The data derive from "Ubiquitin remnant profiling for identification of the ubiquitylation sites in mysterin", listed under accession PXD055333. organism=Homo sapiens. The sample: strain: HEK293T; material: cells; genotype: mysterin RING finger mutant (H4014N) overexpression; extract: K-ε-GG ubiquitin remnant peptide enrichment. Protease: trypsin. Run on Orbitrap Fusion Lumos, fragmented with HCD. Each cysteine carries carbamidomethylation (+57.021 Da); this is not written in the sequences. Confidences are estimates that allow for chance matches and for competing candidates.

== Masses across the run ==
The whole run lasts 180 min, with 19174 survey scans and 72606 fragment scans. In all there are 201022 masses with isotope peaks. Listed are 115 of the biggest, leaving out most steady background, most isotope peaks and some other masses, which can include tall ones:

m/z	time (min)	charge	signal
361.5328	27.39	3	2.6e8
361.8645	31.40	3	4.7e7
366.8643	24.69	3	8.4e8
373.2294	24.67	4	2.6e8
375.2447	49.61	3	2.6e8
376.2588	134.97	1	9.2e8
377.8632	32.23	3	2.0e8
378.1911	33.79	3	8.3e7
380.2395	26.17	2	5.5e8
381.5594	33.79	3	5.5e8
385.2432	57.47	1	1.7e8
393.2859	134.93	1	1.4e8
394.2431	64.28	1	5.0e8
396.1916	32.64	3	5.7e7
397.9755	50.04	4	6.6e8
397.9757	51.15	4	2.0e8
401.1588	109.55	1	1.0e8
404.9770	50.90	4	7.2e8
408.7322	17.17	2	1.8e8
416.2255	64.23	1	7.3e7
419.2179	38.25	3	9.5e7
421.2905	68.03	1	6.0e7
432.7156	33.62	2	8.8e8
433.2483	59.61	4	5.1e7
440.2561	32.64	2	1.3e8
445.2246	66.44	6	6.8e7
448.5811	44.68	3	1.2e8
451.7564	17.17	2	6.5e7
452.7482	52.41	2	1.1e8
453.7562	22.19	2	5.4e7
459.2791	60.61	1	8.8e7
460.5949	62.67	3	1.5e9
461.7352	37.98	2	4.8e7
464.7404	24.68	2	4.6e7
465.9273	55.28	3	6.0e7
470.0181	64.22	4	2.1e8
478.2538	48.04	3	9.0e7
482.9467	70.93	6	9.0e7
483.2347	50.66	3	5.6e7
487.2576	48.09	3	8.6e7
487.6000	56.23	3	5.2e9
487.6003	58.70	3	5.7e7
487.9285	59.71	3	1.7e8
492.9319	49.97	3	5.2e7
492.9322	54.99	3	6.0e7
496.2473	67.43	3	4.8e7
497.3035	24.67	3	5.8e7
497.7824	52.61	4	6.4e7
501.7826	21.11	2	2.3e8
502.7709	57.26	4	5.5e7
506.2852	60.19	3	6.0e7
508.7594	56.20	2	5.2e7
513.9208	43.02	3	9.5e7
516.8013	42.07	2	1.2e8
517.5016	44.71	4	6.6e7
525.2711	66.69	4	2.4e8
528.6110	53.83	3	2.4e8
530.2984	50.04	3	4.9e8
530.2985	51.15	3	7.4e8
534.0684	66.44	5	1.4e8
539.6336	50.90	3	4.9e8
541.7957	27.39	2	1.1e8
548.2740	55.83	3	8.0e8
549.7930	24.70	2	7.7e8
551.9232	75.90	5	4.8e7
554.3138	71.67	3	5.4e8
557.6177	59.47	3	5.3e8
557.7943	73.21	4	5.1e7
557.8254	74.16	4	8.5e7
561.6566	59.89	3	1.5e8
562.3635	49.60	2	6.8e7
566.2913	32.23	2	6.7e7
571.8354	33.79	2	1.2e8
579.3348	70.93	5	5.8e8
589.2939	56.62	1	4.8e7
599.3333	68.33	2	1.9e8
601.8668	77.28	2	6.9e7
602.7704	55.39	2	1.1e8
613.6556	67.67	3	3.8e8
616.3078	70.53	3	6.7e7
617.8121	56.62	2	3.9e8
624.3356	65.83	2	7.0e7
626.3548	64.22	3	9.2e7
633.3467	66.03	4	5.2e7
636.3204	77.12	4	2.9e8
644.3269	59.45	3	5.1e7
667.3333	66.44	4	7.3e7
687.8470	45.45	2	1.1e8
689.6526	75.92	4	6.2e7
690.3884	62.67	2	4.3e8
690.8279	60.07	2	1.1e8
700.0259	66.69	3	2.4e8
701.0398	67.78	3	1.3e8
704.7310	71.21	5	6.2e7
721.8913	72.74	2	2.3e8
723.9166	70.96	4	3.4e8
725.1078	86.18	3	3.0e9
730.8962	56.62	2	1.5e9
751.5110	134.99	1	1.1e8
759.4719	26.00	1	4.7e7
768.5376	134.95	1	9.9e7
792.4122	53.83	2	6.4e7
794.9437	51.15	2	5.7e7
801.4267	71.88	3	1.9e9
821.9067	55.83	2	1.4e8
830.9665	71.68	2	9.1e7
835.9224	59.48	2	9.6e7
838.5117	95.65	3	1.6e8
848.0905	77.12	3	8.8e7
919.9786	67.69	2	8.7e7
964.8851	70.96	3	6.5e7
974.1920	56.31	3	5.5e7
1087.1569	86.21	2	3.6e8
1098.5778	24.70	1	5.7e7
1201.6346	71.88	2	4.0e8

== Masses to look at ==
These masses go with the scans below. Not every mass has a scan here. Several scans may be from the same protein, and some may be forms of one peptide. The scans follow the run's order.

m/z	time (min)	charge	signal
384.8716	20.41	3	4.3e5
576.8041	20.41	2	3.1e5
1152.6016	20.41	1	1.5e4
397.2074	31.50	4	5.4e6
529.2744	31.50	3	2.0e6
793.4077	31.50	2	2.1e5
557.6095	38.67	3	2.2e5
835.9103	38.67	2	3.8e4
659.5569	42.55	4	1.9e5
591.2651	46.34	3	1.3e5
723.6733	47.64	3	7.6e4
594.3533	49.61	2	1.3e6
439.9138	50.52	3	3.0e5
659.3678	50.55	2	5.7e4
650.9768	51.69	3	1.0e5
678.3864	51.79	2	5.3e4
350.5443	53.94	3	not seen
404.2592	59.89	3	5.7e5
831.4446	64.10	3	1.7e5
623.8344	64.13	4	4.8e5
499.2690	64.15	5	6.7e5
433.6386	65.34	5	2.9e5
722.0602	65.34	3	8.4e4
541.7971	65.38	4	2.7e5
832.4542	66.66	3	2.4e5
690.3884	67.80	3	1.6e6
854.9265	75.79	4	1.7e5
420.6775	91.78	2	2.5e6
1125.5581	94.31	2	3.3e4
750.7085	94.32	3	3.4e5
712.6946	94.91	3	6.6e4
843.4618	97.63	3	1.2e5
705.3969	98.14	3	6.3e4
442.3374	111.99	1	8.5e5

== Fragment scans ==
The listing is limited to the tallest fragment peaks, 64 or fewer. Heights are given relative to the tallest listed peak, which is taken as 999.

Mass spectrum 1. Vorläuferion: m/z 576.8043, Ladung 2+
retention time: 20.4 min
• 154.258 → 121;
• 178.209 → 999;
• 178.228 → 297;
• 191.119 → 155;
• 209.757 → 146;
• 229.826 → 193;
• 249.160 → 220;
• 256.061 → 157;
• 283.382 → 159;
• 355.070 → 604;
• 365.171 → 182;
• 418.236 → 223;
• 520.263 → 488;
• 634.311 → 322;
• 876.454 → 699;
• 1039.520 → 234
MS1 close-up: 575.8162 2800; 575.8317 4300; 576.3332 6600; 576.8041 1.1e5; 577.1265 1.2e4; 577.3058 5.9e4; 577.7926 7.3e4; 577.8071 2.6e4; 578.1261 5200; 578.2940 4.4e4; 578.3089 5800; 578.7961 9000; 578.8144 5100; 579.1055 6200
Explained peaks: 418.24 (y3 +RDK) | 634.31 (y5 +TD) | 876.45 (y6 +K[GG]) | 1039.52 (y7 +Y) | 520.26 (y7^2) | 249.16 (a2)
Possible peptides: {"IYK[GG]TDRDK": 0.99}
From: Ubiquitin-conjugating enzyme E2 D3 (UBE2D3, P61077)

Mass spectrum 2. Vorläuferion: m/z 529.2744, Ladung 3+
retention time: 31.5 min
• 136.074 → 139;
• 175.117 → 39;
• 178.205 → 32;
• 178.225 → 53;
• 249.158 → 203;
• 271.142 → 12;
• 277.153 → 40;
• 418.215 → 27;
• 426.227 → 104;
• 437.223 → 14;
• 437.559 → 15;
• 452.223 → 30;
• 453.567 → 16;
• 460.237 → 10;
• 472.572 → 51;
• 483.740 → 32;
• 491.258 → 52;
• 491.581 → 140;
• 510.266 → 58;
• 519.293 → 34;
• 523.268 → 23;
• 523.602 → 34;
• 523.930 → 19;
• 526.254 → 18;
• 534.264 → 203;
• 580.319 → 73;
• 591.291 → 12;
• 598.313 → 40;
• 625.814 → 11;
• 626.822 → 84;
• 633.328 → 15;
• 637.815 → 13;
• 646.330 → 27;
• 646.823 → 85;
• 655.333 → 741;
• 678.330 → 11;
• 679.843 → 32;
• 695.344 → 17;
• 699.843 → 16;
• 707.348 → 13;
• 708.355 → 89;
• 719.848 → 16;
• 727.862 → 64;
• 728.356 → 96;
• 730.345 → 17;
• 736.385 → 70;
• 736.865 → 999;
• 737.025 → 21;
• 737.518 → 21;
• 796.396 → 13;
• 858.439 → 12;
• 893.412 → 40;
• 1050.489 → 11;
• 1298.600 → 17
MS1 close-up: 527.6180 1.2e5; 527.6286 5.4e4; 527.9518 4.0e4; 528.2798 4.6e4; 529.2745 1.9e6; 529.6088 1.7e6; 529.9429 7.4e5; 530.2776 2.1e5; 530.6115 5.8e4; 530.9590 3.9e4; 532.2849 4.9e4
Explained peaks: 175.12 (y1 +R) | 452.22 (y3 +YN) | 580.32 (y4 +K) | 695.34 (y5 +D) | 426.23 (y6^2 +R) | 483.74 (y7^2 +D) | 534.26 (y8^2 +T) | 655.33 (y9^2 +K[GG]) | 437.22 (y9^3) | 736.87 (y10^2 +Y) | 491.58 (y10^3) | 277.15 (b2 +IY) | 519.29 (b3 +K[GG]) | 1050.49 (y8-NH3) | 646.33 (y9-H2O^2) | 646.82 (y9-NH3^2) | 727.86 (y10-H2O^2) | 728.36 (y10-NH3^2) | 249.16 (a2) | 523.27 (precursor-H2O^3) | 523.60 (precursor-NH3^3) | 136.07 (Imm-Y) | 437.56 (y9^3 13C)
Possible peptides: {"IYK[GG]TDRDKYNR": 0.99}
From: Ubiquitin-conjugating enzyme E2 D3 (UBE2D3, P61077)

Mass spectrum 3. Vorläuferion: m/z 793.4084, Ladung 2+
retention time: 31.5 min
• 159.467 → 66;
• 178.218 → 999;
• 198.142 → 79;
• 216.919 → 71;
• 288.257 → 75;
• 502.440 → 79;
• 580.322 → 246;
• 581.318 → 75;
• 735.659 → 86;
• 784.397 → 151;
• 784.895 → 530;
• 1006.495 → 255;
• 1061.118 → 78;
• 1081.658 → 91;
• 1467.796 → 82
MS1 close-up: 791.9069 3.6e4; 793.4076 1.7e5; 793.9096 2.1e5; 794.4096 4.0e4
Explained peaks: 580.32 (y4) | 1006.50 (b7) | 784.40 (precursor-H2O^2) | 784.90 (precursor-NH3^2)
Possible peptides: {"IYK[GG]TDRDKYNR": 0.60, "other": 0.40}
From: Ubiquitin-conjugating enzyme E2 D3 (UBE2D3, P61077), if the peptide is right

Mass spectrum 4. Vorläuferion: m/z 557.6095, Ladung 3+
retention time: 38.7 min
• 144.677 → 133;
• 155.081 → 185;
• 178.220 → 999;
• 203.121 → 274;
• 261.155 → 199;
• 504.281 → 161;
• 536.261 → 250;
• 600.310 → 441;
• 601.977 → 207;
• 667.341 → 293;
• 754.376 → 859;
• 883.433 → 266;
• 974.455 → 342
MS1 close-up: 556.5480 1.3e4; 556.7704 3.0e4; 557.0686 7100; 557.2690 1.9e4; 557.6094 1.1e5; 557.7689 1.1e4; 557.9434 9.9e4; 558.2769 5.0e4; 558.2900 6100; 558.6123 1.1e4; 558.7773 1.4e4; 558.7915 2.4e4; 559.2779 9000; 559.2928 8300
Explained peaks: 261.16 (y2 +NK) | 504.28 (y5 +TAA) | 667.34 (y6 +Y) | 974.46 (y9 +GYS) | 536.26 (y10^2 +P) | 600.31 (b5) | 754.38 (b7 +PG) | 155.08 (internal-PG)
Possible peptides: {"K[GG]TGQAPGYSYTAANK": 0.90}
From: Cytochrome c (CYCS, P99999)

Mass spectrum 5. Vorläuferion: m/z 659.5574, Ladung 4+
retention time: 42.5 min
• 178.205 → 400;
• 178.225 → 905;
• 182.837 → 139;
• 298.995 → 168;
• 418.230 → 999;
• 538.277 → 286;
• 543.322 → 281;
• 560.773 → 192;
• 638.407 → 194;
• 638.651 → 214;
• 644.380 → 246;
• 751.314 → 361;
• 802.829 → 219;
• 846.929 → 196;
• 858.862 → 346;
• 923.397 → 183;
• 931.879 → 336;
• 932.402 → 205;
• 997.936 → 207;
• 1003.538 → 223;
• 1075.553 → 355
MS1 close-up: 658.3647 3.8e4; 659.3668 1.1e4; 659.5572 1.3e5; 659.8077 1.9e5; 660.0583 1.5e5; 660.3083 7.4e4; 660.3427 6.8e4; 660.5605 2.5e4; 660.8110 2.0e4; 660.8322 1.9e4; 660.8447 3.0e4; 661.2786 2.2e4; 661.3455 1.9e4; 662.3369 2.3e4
Explained peaks: 418.23 (y4) | 1003.54 (y8) | 751.31 (b14^2) | 931.88 (b17^2 +MTE) | 858.86 (b16-NH3^2)
Possible peptides: {"LSSEHYSSQSHGNSMTELK[GG]PSSK": 0.60, "other": 0.40}
From: AF4/FMR2 family member 4 (AFF4, Q9UHB7), if the peptide is right

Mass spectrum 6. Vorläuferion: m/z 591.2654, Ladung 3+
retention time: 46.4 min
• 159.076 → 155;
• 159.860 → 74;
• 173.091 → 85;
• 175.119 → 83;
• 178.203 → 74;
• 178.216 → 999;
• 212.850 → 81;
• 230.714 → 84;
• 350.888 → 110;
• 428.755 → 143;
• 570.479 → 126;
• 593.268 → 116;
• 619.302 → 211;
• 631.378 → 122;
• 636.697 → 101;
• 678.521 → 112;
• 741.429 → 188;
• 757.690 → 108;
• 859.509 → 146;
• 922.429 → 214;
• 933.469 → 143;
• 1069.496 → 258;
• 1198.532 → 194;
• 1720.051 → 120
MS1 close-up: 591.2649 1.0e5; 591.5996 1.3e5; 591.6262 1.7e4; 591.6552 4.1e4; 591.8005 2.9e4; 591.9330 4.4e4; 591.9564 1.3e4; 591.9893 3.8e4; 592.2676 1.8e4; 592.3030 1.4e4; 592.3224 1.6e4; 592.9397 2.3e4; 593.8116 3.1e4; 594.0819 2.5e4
Explained peaks: 922.43 (y7) | 1069.50 (y8 +F) | 1198.53 (y9 +E) | 159.08 (b2 +SA)
Possible peptides: {"SATADQEFSK[GG]EDMAK": 0.85, "other": 0.15}
From: 4'-phosphopantetheine phosphatase (PANK4, Q9NVE7)

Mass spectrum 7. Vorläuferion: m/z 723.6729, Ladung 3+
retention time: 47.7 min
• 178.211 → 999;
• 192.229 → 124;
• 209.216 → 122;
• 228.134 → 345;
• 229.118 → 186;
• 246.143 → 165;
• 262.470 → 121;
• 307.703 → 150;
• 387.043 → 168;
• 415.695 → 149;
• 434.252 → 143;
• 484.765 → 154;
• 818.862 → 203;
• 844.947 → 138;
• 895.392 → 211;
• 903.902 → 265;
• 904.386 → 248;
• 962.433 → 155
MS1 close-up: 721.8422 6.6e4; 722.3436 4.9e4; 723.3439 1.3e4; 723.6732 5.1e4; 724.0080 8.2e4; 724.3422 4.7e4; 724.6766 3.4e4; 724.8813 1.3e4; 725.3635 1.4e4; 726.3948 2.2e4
Explained peaks: 246.14 (y2 +QV) | 229.12 (b2 +VE) | 818.86 (b13^2) | 962.43 (b16^2 +TSV) | 228.13 (y2-H2O) | 903.90 (b15-H2O^2) | 904.39 (b15-NH3^2)
Possible peptides: {"VEHQNK[GG]DEEVQGETSVQV": 0.60, "other": 0.40}
From: Sodium/hydrogen exchanger 9B2 (SLC9B2, Q86UD5), if the peptide is right

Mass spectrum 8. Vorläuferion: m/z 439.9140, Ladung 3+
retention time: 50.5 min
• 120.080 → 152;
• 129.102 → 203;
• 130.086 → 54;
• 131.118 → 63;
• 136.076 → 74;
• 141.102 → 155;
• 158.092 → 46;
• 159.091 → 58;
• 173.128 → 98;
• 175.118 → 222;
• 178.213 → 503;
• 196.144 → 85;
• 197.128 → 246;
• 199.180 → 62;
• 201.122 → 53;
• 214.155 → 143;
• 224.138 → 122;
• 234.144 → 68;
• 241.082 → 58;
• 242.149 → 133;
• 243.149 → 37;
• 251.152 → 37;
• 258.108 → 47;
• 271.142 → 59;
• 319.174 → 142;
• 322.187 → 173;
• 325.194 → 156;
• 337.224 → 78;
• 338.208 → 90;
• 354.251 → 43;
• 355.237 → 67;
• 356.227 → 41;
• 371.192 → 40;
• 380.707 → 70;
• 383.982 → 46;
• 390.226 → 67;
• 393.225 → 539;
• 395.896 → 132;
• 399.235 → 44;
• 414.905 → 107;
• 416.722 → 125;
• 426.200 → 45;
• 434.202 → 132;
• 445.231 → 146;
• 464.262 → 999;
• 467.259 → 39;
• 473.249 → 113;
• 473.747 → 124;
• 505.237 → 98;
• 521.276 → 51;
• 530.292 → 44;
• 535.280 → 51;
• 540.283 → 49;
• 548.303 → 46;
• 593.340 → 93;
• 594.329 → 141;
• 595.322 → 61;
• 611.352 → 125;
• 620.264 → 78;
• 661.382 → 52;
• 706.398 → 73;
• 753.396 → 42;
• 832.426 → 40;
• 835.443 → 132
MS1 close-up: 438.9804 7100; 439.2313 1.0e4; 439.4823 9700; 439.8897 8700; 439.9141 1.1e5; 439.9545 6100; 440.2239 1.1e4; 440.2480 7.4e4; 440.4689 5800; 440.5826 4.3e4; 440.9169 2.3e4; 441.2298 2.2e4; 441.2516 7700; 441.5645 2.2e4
Explained peaks: 175.12 (y1 +R) | 322.19 (y2 +F) | 393.23 (y3 +A) | 464.26 (y4 +A) | 706.40 (y5 +K[GG]) | 835.44 (y6 +E) | 242.15 (b2 +QL) | 355.24 (b3 +L) | 158.09 (y1-NH3) | 473.25 (y7-H2O^2) | 224.14 (b2-H2O) | 337.22 (b3-H2O) | 338.21 (b3-NH3) | 594.33 (b5-H2O) | 214.16 (a2) | 258.11 (internal-QE) | 371.19 (internal-LQE) | 120.08 (Imm-F) | 473.75 (y7-H2O^2 13C)
Possible peptides: {"QLLQEK[GG]AAFR": 0.99}
From: Ephexin-1 (NGEF, Q8N5V2)

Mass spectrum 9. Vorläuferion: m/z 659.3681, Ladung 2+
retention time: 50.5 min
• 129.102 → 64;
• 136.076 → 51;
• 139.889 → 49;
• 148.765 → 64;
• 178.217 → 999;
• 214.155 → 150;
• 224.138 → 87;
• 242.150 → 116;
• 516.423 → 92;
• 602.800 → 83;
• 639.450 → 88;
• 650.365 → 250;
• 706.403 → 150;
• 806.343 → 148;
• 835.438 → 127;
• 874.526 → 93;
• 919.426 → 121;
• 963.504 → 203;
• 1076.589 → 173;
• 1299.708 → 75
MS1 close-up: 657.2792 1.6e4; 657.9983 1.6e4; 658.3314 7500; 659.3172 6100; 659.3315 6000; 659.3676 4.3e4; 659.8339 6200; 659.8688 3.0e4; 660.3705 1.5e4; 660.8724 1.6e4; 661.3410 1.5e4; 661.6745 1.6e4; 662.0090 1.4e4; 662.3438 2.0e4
Same neutral mass as scan 8, at another charge and at about the same time. Shared peaks include that scan's b2, y5 and y6.
Explained peaks: 706.40 (y5) | 835.44 (y6 +E) | 963.50 (y7 +Q) | 1076.59 (y8 +L) | 242.15 (b2 +QL) | 224.14 (b2-H2O) | 214.16 (a2) | 650.37 (precursor-H2O^2)
Possible peptides: {"QLLQEK[GG]AAFR": 0.90}
From: Ephexin-1 (NGEF, Q8N5V2)

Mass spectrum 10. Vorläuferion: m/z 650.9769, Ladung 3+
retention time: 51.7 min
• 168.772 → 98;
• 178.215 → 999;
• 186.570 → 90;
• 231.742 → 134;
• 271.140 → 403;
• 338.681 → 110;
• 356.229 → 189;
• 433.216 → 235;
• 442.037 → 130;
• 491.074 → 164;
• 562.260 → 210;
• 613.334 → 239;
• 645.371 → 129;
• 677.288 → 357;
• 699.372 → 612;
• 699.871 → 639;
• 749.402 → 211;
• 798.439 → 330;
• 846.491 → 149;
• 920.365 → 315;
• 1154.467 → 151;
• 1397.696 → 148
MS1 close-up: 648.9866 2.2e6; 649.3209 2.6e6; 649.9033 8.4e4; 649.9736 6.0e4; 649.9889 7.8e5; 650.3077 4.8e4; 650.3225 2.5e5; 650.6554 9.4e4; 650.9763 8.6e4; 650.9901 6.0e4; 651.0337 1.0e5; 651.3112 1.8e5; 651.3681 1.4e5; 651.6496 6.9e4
Explained peaks: 433.22 (y4) | 562.26 (y5 +E) | 677.29 (y6 +D) | 920.37 (y8 +DQ) | 1154.47 (y10 +SF) | 356.23 (b2 +LK[GG])
Possible peptides: {"LK[GG]AIEQSFDQDESGNR": 0.90}
From: Syntaxin-2 (STX2, P32856)

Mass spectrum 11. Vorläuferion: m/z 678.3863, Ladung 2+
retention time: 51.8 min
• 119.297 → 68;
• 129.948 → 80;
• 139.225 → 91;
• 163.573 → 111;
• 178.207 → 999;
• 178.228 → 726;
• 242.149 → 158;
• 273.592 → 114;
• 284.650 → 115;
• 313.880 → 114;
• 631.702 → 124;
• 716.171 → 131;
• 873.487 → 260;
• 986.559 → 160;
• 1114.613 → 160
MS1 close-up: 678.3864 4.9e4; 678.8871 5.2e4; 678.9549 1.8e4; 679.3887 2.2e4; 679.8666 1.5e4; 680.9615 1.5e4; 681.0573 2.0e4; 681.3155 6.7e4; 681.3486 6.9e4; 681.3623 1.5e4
Explained peaks: 873.49 (y6) | 986.56 (y7 +L) | 1114.61 (y8 +Q) | 242.15 (b2 +LQ)
Possible peptides: {"LQQLVEK[GG]IDR": 0.90}
From: Sal-like protein 2 (SALL2, Q9Y467)

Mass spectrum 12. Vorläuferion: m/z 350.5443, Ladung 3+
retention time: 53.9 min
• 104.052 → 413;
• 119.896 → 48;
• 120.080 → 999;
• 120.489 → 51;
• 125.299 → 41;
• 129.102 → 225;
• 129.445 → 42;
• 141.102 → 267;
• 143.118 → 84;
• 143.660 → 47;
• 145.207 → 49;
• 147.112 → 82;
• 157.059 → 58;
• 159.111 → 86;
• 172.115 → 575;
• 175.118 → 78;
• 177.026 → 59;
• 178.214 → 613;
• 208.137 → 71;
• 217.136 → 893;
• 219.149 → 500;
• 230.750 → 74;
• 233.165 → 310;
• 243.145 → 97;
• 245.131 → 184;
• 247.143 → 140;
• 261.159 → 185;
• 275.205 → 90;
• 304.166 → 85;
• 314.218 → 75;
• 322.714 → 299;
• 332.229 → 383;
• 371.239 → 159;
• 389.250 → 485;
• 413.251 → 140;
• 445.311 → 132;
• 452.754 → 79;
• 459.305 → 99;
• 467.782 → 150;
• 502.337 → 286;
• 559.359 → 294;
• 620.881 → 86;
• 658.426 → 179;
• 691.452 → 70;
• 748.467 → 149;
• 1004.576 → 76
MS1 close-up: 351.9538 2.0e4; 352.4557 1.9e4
Explained peaks: 147.11 (y1 +K) | 389.25 (y2 +K[GG]) | 502.34 (y3 +I) | 559.36 (y4 +G) | 658.43 (y5 +V) | 245.13 (b2 +MI) | 129.10 (y1-H2O) | 371.24 (y2-H2O) | 217.14 (a2) | 304.17 (internal-FVG) | 413.25 (internal-GIK[GG]) | 104.05 (Imm-M) | 120.08 (Imm-F)
Possible peptides: {"MIFVGIK[GG]K": 0.98}
From: Cytochrome c (CYCS, P99999)

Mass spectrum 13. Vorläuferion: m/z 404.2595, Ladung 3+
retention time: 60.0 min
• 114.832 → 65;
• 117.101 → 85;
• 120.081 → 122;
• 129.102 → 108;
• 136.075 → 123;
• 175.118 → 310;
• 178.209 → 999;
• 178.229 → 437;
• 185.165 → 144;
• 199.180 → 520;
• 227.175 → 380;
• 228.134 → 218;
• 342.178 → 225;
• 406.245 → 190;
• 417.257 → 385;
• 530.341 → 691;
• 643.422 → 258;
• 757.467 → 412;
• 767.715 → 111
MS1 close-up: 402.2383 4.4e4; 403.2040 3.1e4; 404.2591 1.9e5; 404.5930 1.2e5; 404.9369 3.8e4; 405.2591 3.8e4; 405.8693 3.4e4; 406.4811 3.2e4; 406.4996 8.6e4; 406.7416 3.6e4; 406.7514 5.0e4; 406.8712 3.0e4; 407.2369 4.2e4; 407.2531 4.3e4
Explained peaks: 175.12 (y1 +R) | 417.26 (y2 +K[GG]) | 530.34 (y3 +L) | 643.42 (y4 +I) | 757.47 (y5 +N) | 227.18 (b2 +LL) | 199.18 (a2) | 228.13 (internal-VQ) | 342.18 (internal-VQN)
Possible peptides: {"LLVQNILK[GG]R": 0.99}
From: Ephexin-1 (NGEF, Q8N5V2)

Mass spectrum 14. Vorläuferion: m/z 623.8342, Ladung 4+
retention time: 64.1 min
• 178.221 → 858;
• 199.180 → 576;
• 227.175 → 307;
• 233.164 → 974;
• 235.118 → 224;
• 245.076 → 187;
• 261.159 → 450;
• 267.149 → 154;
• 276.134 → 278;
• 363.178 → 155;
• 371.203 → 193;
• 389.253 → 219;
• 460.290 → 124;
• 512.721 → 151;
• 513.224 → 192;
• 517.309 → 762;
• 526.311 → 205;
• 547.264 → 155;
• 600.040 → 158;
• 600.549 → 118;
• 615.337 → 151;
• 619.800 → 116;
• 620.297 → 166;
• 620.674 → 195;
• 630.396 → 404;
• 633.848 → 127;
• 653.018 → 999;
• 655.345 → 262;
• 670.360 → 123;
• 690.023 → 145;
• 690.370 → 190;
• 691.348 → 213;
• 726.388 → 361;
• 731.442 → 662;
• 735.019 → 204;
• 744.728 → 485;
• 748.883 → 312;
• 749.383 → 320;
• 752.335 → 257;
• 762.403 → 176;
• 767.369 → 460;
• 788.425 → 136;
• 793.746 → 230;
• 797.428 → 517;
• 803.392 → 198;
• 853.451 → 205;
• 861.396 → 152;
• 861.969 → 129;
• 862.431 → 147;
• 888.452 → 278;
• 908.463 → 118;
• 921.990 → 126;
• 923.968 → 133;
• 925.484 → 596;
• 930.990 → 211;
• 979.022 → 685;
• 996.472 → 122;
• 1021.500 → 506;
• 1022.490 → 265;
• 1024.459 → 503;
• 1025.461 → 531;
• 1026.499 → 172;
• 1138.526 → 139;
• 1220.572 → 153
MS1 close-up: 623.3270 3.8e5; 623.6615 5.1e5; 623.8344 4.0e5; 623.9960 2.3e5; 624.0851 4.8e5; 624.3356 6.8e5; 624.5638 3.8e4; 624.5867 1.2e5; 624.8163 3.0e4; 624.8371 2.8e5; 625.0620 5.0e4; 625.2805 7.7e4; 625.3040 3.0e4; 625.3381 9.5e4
Explained peaks: 389.25 (y3 +TLR) | 526.31 (y4 +H) | 655.35 (y5 +E) | 726.39 (y6 +A) | 797.43 (y7 +A) | 925.48 (y8 +Q) | 633.85 (y10^2 +K[GG]V) | 762.40 (y13^2 +GLS) | 861.97 (y15^2 +QA) | 620.67 (y16^3 +H) | 979.02 (y17^2 +P) | 653.02 (y17^3) | 744.73 (y19^3 +FQ) | 793.75 (y20^3 +F) | 261.16 (b2 +LF) | 1026.50 (b9) | 908.46 (y8-NH3) | 853.45 (y15-NH3^2) | 921.99 (y16-NH3^2) | 615.34 (b5-H2O) | 233.16 (a2) | 363.18 (internal-QPH)
Possible peptides: {"LFFQPHQAGLSK[GG]VQAAEHTLR": 0.99}
From: Ubiquitin-like modifier-activating enzyme 5 (UBA5, Q9GZZ9)

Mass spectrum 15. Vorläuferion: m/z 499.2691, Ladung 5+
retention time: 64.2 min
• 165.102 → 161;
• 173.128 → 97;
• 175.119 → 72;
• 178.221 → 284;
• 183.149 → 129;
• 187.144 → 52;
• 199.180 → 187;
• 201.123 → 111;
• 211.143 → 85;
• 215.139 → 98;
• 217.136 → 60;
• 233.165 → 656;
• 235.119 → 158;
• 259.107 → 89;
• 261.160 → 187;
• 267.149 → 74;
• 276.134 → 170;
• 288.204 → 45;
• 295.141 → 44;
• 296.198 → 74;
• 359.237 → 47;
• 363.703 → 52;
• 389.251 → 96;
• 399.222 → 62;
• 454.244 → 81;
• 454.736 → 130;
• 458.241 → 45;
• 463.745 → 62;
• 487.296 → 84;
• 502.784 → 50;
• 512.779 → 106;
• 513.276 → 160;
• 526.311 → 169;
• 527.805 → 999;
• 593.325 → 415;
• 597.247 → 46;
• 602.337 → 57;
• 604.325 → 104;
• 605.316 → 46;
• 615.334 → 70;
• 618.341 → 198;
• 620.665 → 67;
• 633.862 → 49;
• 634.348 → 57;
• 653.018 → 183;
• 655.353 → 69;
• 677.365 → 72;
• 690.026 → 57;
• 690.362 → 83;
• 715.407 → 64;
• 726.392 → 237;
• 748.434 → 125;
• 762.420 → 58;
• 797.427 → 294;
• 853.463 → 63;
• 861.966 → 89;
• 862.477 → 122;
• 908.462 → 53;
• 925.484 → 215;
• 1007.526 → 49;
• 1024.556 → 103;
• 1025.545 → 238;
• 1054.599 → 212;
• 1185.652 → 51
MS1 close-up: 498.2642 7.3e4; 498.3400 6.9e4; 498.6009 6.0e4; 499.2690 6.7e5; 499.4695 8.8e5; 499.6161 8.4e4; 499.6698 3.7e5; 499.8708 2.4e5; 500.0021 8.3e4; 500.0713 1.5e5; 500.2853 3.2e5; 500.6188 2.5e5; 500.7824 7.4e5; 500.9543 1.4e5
Same neutral mass as scan 14, in a different charge state and at about the same time. Shared peaks include that scan's y5, y6, y7, y8, y13^2, y15^2, y16^3 and y17^3.
Explained peaks: 175.12 (y1 +R) | 288.20 (y2 +L) | 389.25 (y3 +T) | 526.31 (y4 +H) | 655.35 (y5 +E) | 726.39 (y6 +A) | 363.70 (y6^2) | 797.43 (y7 +A) | 925.48 (y8 +Q) | 1024.56 (y9 +V) | 512.78 (y9^2) | 677.37 (y11^2 +SK[GG]) | 762.42 (y13^2 +GL) | 861.97 (y15^2 +QA) | 620.67 (y16^3 +H) | 653.02 (y17^3 +P) | 261.16 (b2 +LF) | 908.46 (y8-NH3) | 454.24 (y8-H2O^2) | 454.74 (y8-NH3^2) | 1007.53 (y9-NH3) | 615.33 (b5-H2O) | 233.17 (a2) | 604.33 (internal-PHQAGL)
Possible peptides: {"LFFQPHQAGLSK[GG]VQAAEHTLR": 0.99}
From: Ubiquitin-like modifier-activating enzyme 5 (UBA5, Q9GZZ9)

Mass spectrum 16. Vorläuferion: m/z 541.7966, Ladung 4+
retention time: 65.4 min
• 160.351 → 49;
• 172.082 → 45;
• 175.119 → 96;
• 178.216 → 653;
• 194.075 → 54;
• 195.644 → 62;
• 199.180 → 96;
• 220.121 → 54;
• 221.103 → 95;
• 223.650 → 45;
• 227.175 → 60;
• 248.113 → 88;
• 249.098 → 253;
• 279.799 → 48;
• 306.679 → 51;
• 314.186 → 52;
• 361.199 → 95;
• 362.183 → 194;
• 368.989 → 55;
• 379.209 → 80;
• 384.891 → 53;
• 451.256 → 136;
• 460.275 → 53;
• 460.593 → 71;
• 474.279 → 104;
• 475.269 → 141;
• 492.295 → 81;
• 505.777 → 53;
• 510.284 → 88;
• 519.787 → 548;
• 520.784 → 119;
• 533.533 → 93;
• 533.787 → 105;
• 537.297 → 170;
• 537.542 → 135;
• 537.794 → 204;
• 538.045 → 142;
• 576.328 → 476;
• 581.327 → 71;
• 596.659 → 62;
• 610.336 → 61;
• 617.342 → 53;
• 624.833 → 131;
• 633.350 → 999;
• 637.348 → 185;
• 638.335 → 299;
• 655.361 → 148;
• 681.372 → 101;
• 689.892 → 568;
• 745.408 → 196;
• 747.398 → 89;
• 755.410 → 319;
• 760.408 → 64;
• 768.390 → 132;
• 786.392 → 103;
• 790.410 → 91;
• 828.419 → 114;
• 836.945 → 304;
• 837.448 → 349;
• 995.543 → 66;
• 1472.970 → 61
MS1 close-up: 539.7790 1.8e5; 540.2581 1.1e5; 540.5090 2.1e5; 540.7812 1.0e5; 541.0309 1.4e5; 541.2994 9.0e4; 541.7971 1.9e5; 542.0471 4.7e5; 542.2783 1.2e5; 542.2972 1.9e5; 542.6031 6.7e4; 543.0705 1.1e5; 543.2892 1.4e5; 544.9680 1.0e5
Explained peaks: 175.12 (y1 +R) | 745.41 (y6) | 451.26 (y7^2 +R) | 519.79 (y8^2 +H) | 576.33 (y9^2 +L) | 633.35 (y10^2 +N) | 689.89 (y11^2 +L) | 755.41 (y12^2 +M) | 836.95 (y13^2 +Y) | 379.21 (b3 +QHL) | 492.30 (b4 +I) | 655.36 (b5 +Y) | 786.39 (b6 +M) | 624.83 (y10-NH3^2) | 681.37 (y11-NH3^2) | 248.11 (b2-H2O) | 249.10 (b2-NH3) | 361.20 (b3-H2O) | 362.18 (b3-NH3) | 474.28 (b4-H2O) | 475.27 (b4-NH3) | 637.35 (b5-H2O) | 638.34 (b5-NH3) | 768.39 (b6-H2O) | 537.30 (precursor-H2O^4) | 537.54 (precursor-NH3^4) | 199.18 (internal-LI-CO) | 227.18 (internal-LI) | 537.79 (precursor-NH3^4 13C) | 538.05 (precursor-NH3^4 13C2) | 837.45 (y13^2 13C)
Possible peptides: {"QHLIYMLNLHRPTCIVR": 0.99}
From: Cyclic AMP-dependent transcription factor ATF-3 (ATF3, P18847)

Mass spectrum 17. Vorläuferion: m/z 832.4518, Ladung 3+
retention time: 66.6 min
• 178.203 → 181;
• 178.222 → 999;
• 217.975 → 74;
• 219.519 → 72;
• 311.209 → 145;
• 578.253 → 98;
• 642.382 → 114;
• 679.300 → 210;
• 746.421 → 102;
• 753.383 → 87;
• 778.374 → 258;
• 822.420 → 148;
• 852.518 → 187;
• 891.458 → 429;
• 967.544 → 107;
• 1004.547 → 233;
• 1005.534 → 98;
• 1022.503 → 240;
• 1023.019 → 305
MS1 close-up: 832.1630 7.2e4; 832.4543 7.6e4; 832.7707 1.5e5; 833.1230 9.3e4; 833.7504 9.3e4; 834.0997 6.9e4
Explained peaks: 578.25 (y5) | 679.30 (y6 +T) | 778.37 (y7 +V) | 891.46 (y8 +L) | 1004.55 (y9 +I) | 822.42 (y14^2) | 642.38 (b6) | 852.52 (b8 +PL) | 746.42 (b13^2)
Possible peptides: {"KITGIEPLPGENK[GG]ILVTSNDSR": 0.90}
From: WD repeat-containing protein 44 (WDR44, Q5JSH3)

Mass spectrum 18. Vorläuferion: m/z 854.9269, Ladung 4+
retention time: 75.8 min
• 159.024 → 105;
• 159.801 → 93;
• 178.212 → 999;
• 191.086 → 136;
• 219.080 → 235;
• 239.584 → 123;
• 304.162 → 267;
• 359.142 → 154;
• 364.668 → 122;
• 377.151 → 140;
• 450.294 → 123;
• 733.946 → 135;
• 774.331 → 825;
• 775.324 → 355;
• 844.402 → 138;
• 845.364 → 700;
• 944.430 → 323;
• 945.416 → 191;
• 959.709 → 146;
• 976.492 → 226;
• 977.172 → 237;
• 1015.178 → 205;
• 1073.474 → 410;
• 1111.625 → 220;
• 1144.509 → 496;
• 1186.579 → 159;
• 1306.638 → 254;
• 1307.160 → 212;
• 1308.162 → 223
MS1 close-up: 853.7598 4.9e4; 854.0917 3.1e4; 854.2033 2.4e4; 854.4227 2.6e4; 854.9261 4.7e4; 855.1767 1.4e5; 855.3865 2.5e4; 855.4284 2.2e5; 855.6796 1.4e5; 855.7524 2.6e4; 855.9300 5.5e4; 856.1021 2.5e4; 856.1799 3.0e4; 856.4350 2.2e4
Explained peaks: 304.16 (y2 +ER) | 774.33 (y6) | 845.36 (y7 +A) | 944.43 (y8 +V) | 1073.47 (y9 +E) | 1144.51 (y10 +A) | 844.40 (y14^2) | 976.49 (y26^3) | 219.08 (b2 +MS) | 377.15 (b4 +SA) | 359.14 (b4-H2O) | 191.09 (a2)
Possible peptides: {"MSSALESVTVSDRPLGVSITK[GG]AEVAPEEDER": 0.90}
From: Cyclic AMP-dependent transcription factor ATF-3 (ATF3, P18847)

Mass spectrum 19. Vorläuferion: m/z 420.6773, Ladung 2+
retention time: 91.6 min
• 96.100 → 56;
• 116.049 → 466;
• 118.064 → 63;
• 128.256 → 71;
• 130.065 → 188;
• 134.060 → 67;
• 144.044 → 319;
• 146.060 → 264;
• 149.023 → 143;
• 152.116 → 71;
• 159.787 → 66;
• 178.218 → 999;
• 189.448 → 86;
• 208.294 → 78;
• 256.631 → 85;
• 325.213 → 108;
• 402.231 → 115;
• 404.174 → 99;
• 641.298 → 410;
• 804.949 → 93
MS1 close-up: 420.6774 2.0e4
Explained peaks: no assignments
Possible peptides: unidentified

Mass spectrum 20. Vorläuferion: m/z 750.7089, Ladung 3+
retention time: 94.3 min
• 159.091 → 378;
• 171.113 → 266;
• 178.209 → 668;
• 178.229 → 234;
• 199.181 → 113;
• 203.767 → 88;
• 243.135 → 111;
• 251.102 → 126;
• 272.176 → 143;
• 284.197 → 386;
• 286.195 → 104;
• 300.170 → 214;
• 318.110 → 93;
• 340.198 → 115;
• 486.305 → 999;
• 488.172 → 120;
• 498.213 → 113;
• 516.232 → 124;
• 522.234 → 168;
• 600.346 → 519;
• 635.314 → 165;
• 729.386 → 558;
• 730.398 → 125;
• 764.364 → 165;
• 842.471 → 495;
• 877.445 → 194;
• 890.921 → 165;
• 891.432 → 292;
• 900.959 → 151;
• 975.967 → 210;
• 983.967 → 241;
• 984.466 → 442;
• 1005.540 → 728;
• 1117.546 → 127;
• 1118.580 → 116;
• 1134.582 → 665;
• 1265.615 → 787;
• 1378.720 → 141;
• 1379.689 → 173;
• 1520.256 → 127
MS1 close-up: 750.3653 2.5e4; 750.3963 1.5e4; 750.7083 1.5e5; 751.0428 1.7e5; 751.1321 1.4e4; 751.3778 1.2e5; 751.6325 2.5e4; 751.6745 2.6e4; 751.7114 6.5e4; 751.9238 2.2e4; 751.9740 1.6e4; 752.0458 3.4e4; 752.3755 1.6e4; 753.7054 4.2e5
Explained peaks: 486.31 (y3 +PK[GG]K) | 600.35 (y4 +N) | 729.39 (y5 +E) | 842.47 (y6 +L) | 1005.54 (y7 +Y) | 1134.58 (y8 +E) | 1265.62 (y9 +M) | 1378.72 (y10 +L) | 890.92 (y14^2) | 983.97 (y15^2 +W) | 171.11 (b2 +GI) | 284.20 (b3 +I) | 1117.55 (y8-NH3) | 243.14 (internal-LE) | 272.18 (internal-IW-CO) | 300.17 (internal-IW) | 340.20 (internal-PK[GG]) | 159.09 (Imm-W) | 984.47 (y15^2 13C)
Possible peptides: {"GIIWGEDTLMEYLENPK[GG]K": 0.90, "GIIWGEDTLMEYLENPKK[GG]": 0.05}
Too few site-determining ions to place the modification firmly.
From: Cytochrome c (CYCS, P99999)
Apparently also in the isolation window: DYFEQYGKIEVIEIMTDR (3+, m/z 750.36): 522.23 (y4) | 635.31 (y5) | 764.36 (y6) | 877.45 (y7)

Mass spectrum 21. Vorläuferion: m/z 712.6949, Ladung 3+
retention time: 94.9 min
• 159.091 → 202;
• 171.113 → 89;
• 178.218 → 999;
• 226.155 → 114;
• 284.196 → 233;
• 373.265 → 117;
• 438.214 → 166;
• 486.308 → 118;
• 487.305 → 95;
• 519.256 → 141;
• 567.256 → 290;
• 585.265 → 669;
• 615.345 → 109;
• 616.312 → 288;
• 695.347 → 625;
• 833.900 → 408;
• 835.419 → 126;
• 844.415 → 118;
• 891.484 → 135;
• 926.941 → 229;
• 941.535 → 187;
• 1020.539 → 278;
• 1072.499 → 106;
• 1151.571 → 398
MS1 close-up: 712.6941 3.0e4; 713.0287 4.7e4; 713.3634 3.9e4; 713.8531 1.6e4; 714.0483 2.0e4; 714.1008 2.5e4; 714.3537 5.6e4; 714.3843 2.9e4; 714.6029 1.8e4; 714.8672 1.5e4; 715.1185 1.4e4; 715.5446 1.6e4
Against scan 20, the neutral mass is about 114.04 Da lighter. The peaks in common include scan 20's b2 and b3. Moved by the same mass: scan 20's y4 to 486.31, y5 to 615.35, y7 to 891.48, y8 to 1020.54, y9 to 1151.57.
Explained peaks: 486.31 (y4) | 615.35 (y5 +E) | 891.48 (y7 +YL) | 1020.54 (y8 +E) | 1151.57 (y9 +M) | 833.90 (y14^2) | 926.94 (y15^2 +W) | 171.11 (b2 +GI) | 284.20 (b3 +I) | 159.09 (Imm-W)
Possible peptides: {"GIIWGEDTLMEYLENPKK": 0.90}
From: Cytochrome c (CYCS, P99999)

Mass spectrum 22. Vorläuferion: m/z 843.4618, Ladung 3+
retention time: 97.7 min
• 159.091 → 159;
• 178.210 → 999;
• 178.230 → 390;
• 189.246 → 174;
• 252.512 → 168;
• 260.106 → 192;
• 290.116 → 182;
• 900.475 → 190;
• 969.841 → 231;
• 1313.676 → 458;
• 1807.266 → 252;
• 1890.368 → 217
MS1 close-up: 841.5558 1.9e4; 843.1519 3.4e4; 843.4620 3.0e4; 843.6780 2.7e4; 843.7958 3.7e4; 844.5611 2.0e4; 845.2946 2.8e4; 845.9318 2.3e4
Explained peaks: 1313.68 (y11) | 260.11 (b2 +MQ) | 159.09 (Imm-W)
Possible peptides: {"MQLSK[GG]LVTSLPSWALLTNHFK": 0.45, "MQLSKLVTSLPSWALLTNHFK[GG]": 0.15, "other": 0.40}
Too few site-determining ions to place the modification firmly.
From: Sal-like protein 2 (SALL2, Q9Y467), if the peptide is right

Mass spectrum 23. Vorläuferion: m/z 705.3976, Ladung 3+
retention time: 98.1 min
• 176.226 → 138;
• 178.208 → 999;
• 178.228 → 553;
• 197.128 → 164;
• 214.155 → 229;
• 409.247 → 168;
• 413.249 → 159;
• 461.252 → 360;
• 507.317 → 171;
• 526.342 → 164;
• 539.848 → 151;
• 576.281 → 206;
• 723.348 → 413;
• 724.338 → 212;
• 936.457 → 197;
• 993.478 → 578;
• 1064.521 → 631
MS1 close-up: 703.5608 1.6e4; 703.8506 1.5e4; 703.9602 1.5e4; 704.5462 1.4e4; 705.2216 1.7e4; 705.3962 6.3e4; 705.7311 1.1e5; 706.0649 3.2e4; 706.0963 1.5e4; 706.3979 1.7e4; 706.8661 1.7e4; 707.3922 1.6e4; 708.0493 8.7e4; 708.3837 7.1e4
Explained peaks: 461.25 (y4) | 576.28 (y5 +D) | 723.35 (y6 +F) | 936.46 (y8 +NV) | 993.48 (y9 +G) | 1064.52 (y10 +A) | 409.25 (b4-NH3) | 214.16 (a2)
Possible peptides: {"QLALVK[GG]GLLAGNVFDWGAK": 0.90}
From: 4'-phosphopantetheine phosphatase (PANK4, Q9NVE7)

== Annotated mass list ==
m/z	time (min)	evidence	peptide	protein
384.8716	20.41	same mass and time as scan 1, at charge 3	IYK[GG]TDRDK	UBE2D3
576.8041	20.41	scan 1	IYK[GG]TDRDK	UBE2D3
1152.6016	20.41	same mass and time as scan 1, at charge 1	IYK[GG]TDRDK	UBE2D3
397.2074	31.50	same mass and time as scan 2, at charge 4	IYK[GG]TDRDKYNR	UBE2D3
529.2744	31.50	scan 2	IYK[GG]TDRDKYNR	UBE2D3
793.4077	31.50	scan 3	IYK[GG]TDRDKYNR (uncertain)	UBE2D3, if the peptide is right
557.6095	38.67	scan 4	K[GG]TGQAPGYSYTAANK	CYCS
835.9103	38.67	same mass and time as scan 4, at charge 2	K[GG]TGQAPGYSYTAANK	CYCS
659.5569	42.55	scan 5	LSSEHYSSQSHGNSMTELK[GG]PSSK (uncertain)	AFF4, if the peptide is right
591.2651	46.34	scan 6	SATADQEFSK[GG]EDMAK	PANK4
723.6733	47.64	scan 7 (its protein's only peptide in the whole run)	VEHQNK[GG]DEEVQGETSVQV (uncertain)	SLC9B2, if the peptide is right (rests on one peptide)
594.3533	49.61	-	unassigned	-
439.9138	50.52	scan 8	QLLQEK[GG]AAFR	NGEF
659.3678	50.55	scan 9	QLLQEK[GG]AAFR	NGEF
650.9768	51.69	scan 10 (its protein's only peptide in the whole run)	LK[GG]AIEQSFDQDESGNR	STX2 (rests on one peptide)
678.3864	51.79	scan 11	LQQLVEK[GG]IDR	SALL2
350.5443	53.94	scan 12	MIFVGIK[GG]K	CYCS
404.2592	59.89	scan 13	LLVQNILK[GG]R	NGEF
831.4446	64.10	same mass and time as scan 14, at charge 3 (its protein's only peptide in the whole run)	LFFQPHQAGLSK[GG]VQAAEHTLR	UBA5 (rests on one peptide)
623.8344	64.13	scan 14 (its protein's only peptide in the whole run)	LFFQPHQAGLSK[GG]VQAAEHTLR	UBA5 (rests on one peptide)
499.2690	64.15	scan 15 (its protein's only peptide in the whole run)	LFFQPHQAGLSK[GG]VQAAEHTLR	UBA5 (rests on one peptide)
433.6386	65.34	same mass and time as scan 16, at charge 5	QHLIYMLNLHRPTCIVR	ATF3
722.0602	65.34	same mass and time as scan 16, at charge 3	QHLIYMLNLHRPTCIVR	ATF3
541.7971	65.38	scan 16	QHLIYMLNLHRPTCIVR	ATF3
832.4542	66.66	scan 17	KITGIEPLPGENK[GG]ILVTSNDSR	WDR44
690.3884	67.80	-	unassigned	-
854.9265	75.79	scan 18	MSSALESVTVSDRPLGVSITK[GG]AEVAPEEDER	ATF3
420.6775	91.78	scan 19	unassigned	-
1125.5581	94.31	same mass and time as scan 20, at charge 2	GIIWGEDTLMEYLENPK[GG]K (site uncertain)	CYCS
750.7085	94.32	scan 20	GIIWGEDTLMEYLENPK[GG]K (site uncertain)	CYCS
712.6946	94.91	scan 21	GIIWGEDTLMEYLENPKK	CYCS
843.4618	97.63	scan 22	MQLSK[GG]LVTSLPSWALLTNHFK (only a guess)	SALL2, if the peptide is right
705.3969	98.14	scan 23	QLALVK[GG]GLLAGNVFDWGAK	PANK4
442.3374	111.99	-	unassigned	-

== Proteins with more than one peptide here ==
- Scans 1 and 2: 2 peptides of Ubiquitin-conjugating enzyme E2 D3 (UBE2D3, P61077). These scans cover residues 126-136 of its 147 residues. Scan 3 may belong here too.
- Scans 4, 12, 20 and 21: 3 peptides of Cytochrome c (CYCS, P99999). These scans cover residues 40-54, 57-74 and 81-88 of its 105 residues.
- Scans 6 and 23: 2 peptides of 4'-phosphopantetheine phosphatase (PANK4, Q9NVE7). These scans cover residues 279-293 and 554-572 of its 773 residues.
- Scans 8, 9 and 13: 2 peptides of Ephexin-1 (NGEF, Q8N5V2). These scans cover residues 379-388 and 421-429 of its 710 residues.
- Scans 16 and 18: 2 peptides of Cyclic AMP-dependent transcription factor ATF-3 (ATF3, P18847). These scans cover residues 58-88 and 140-156 of its 181 residues.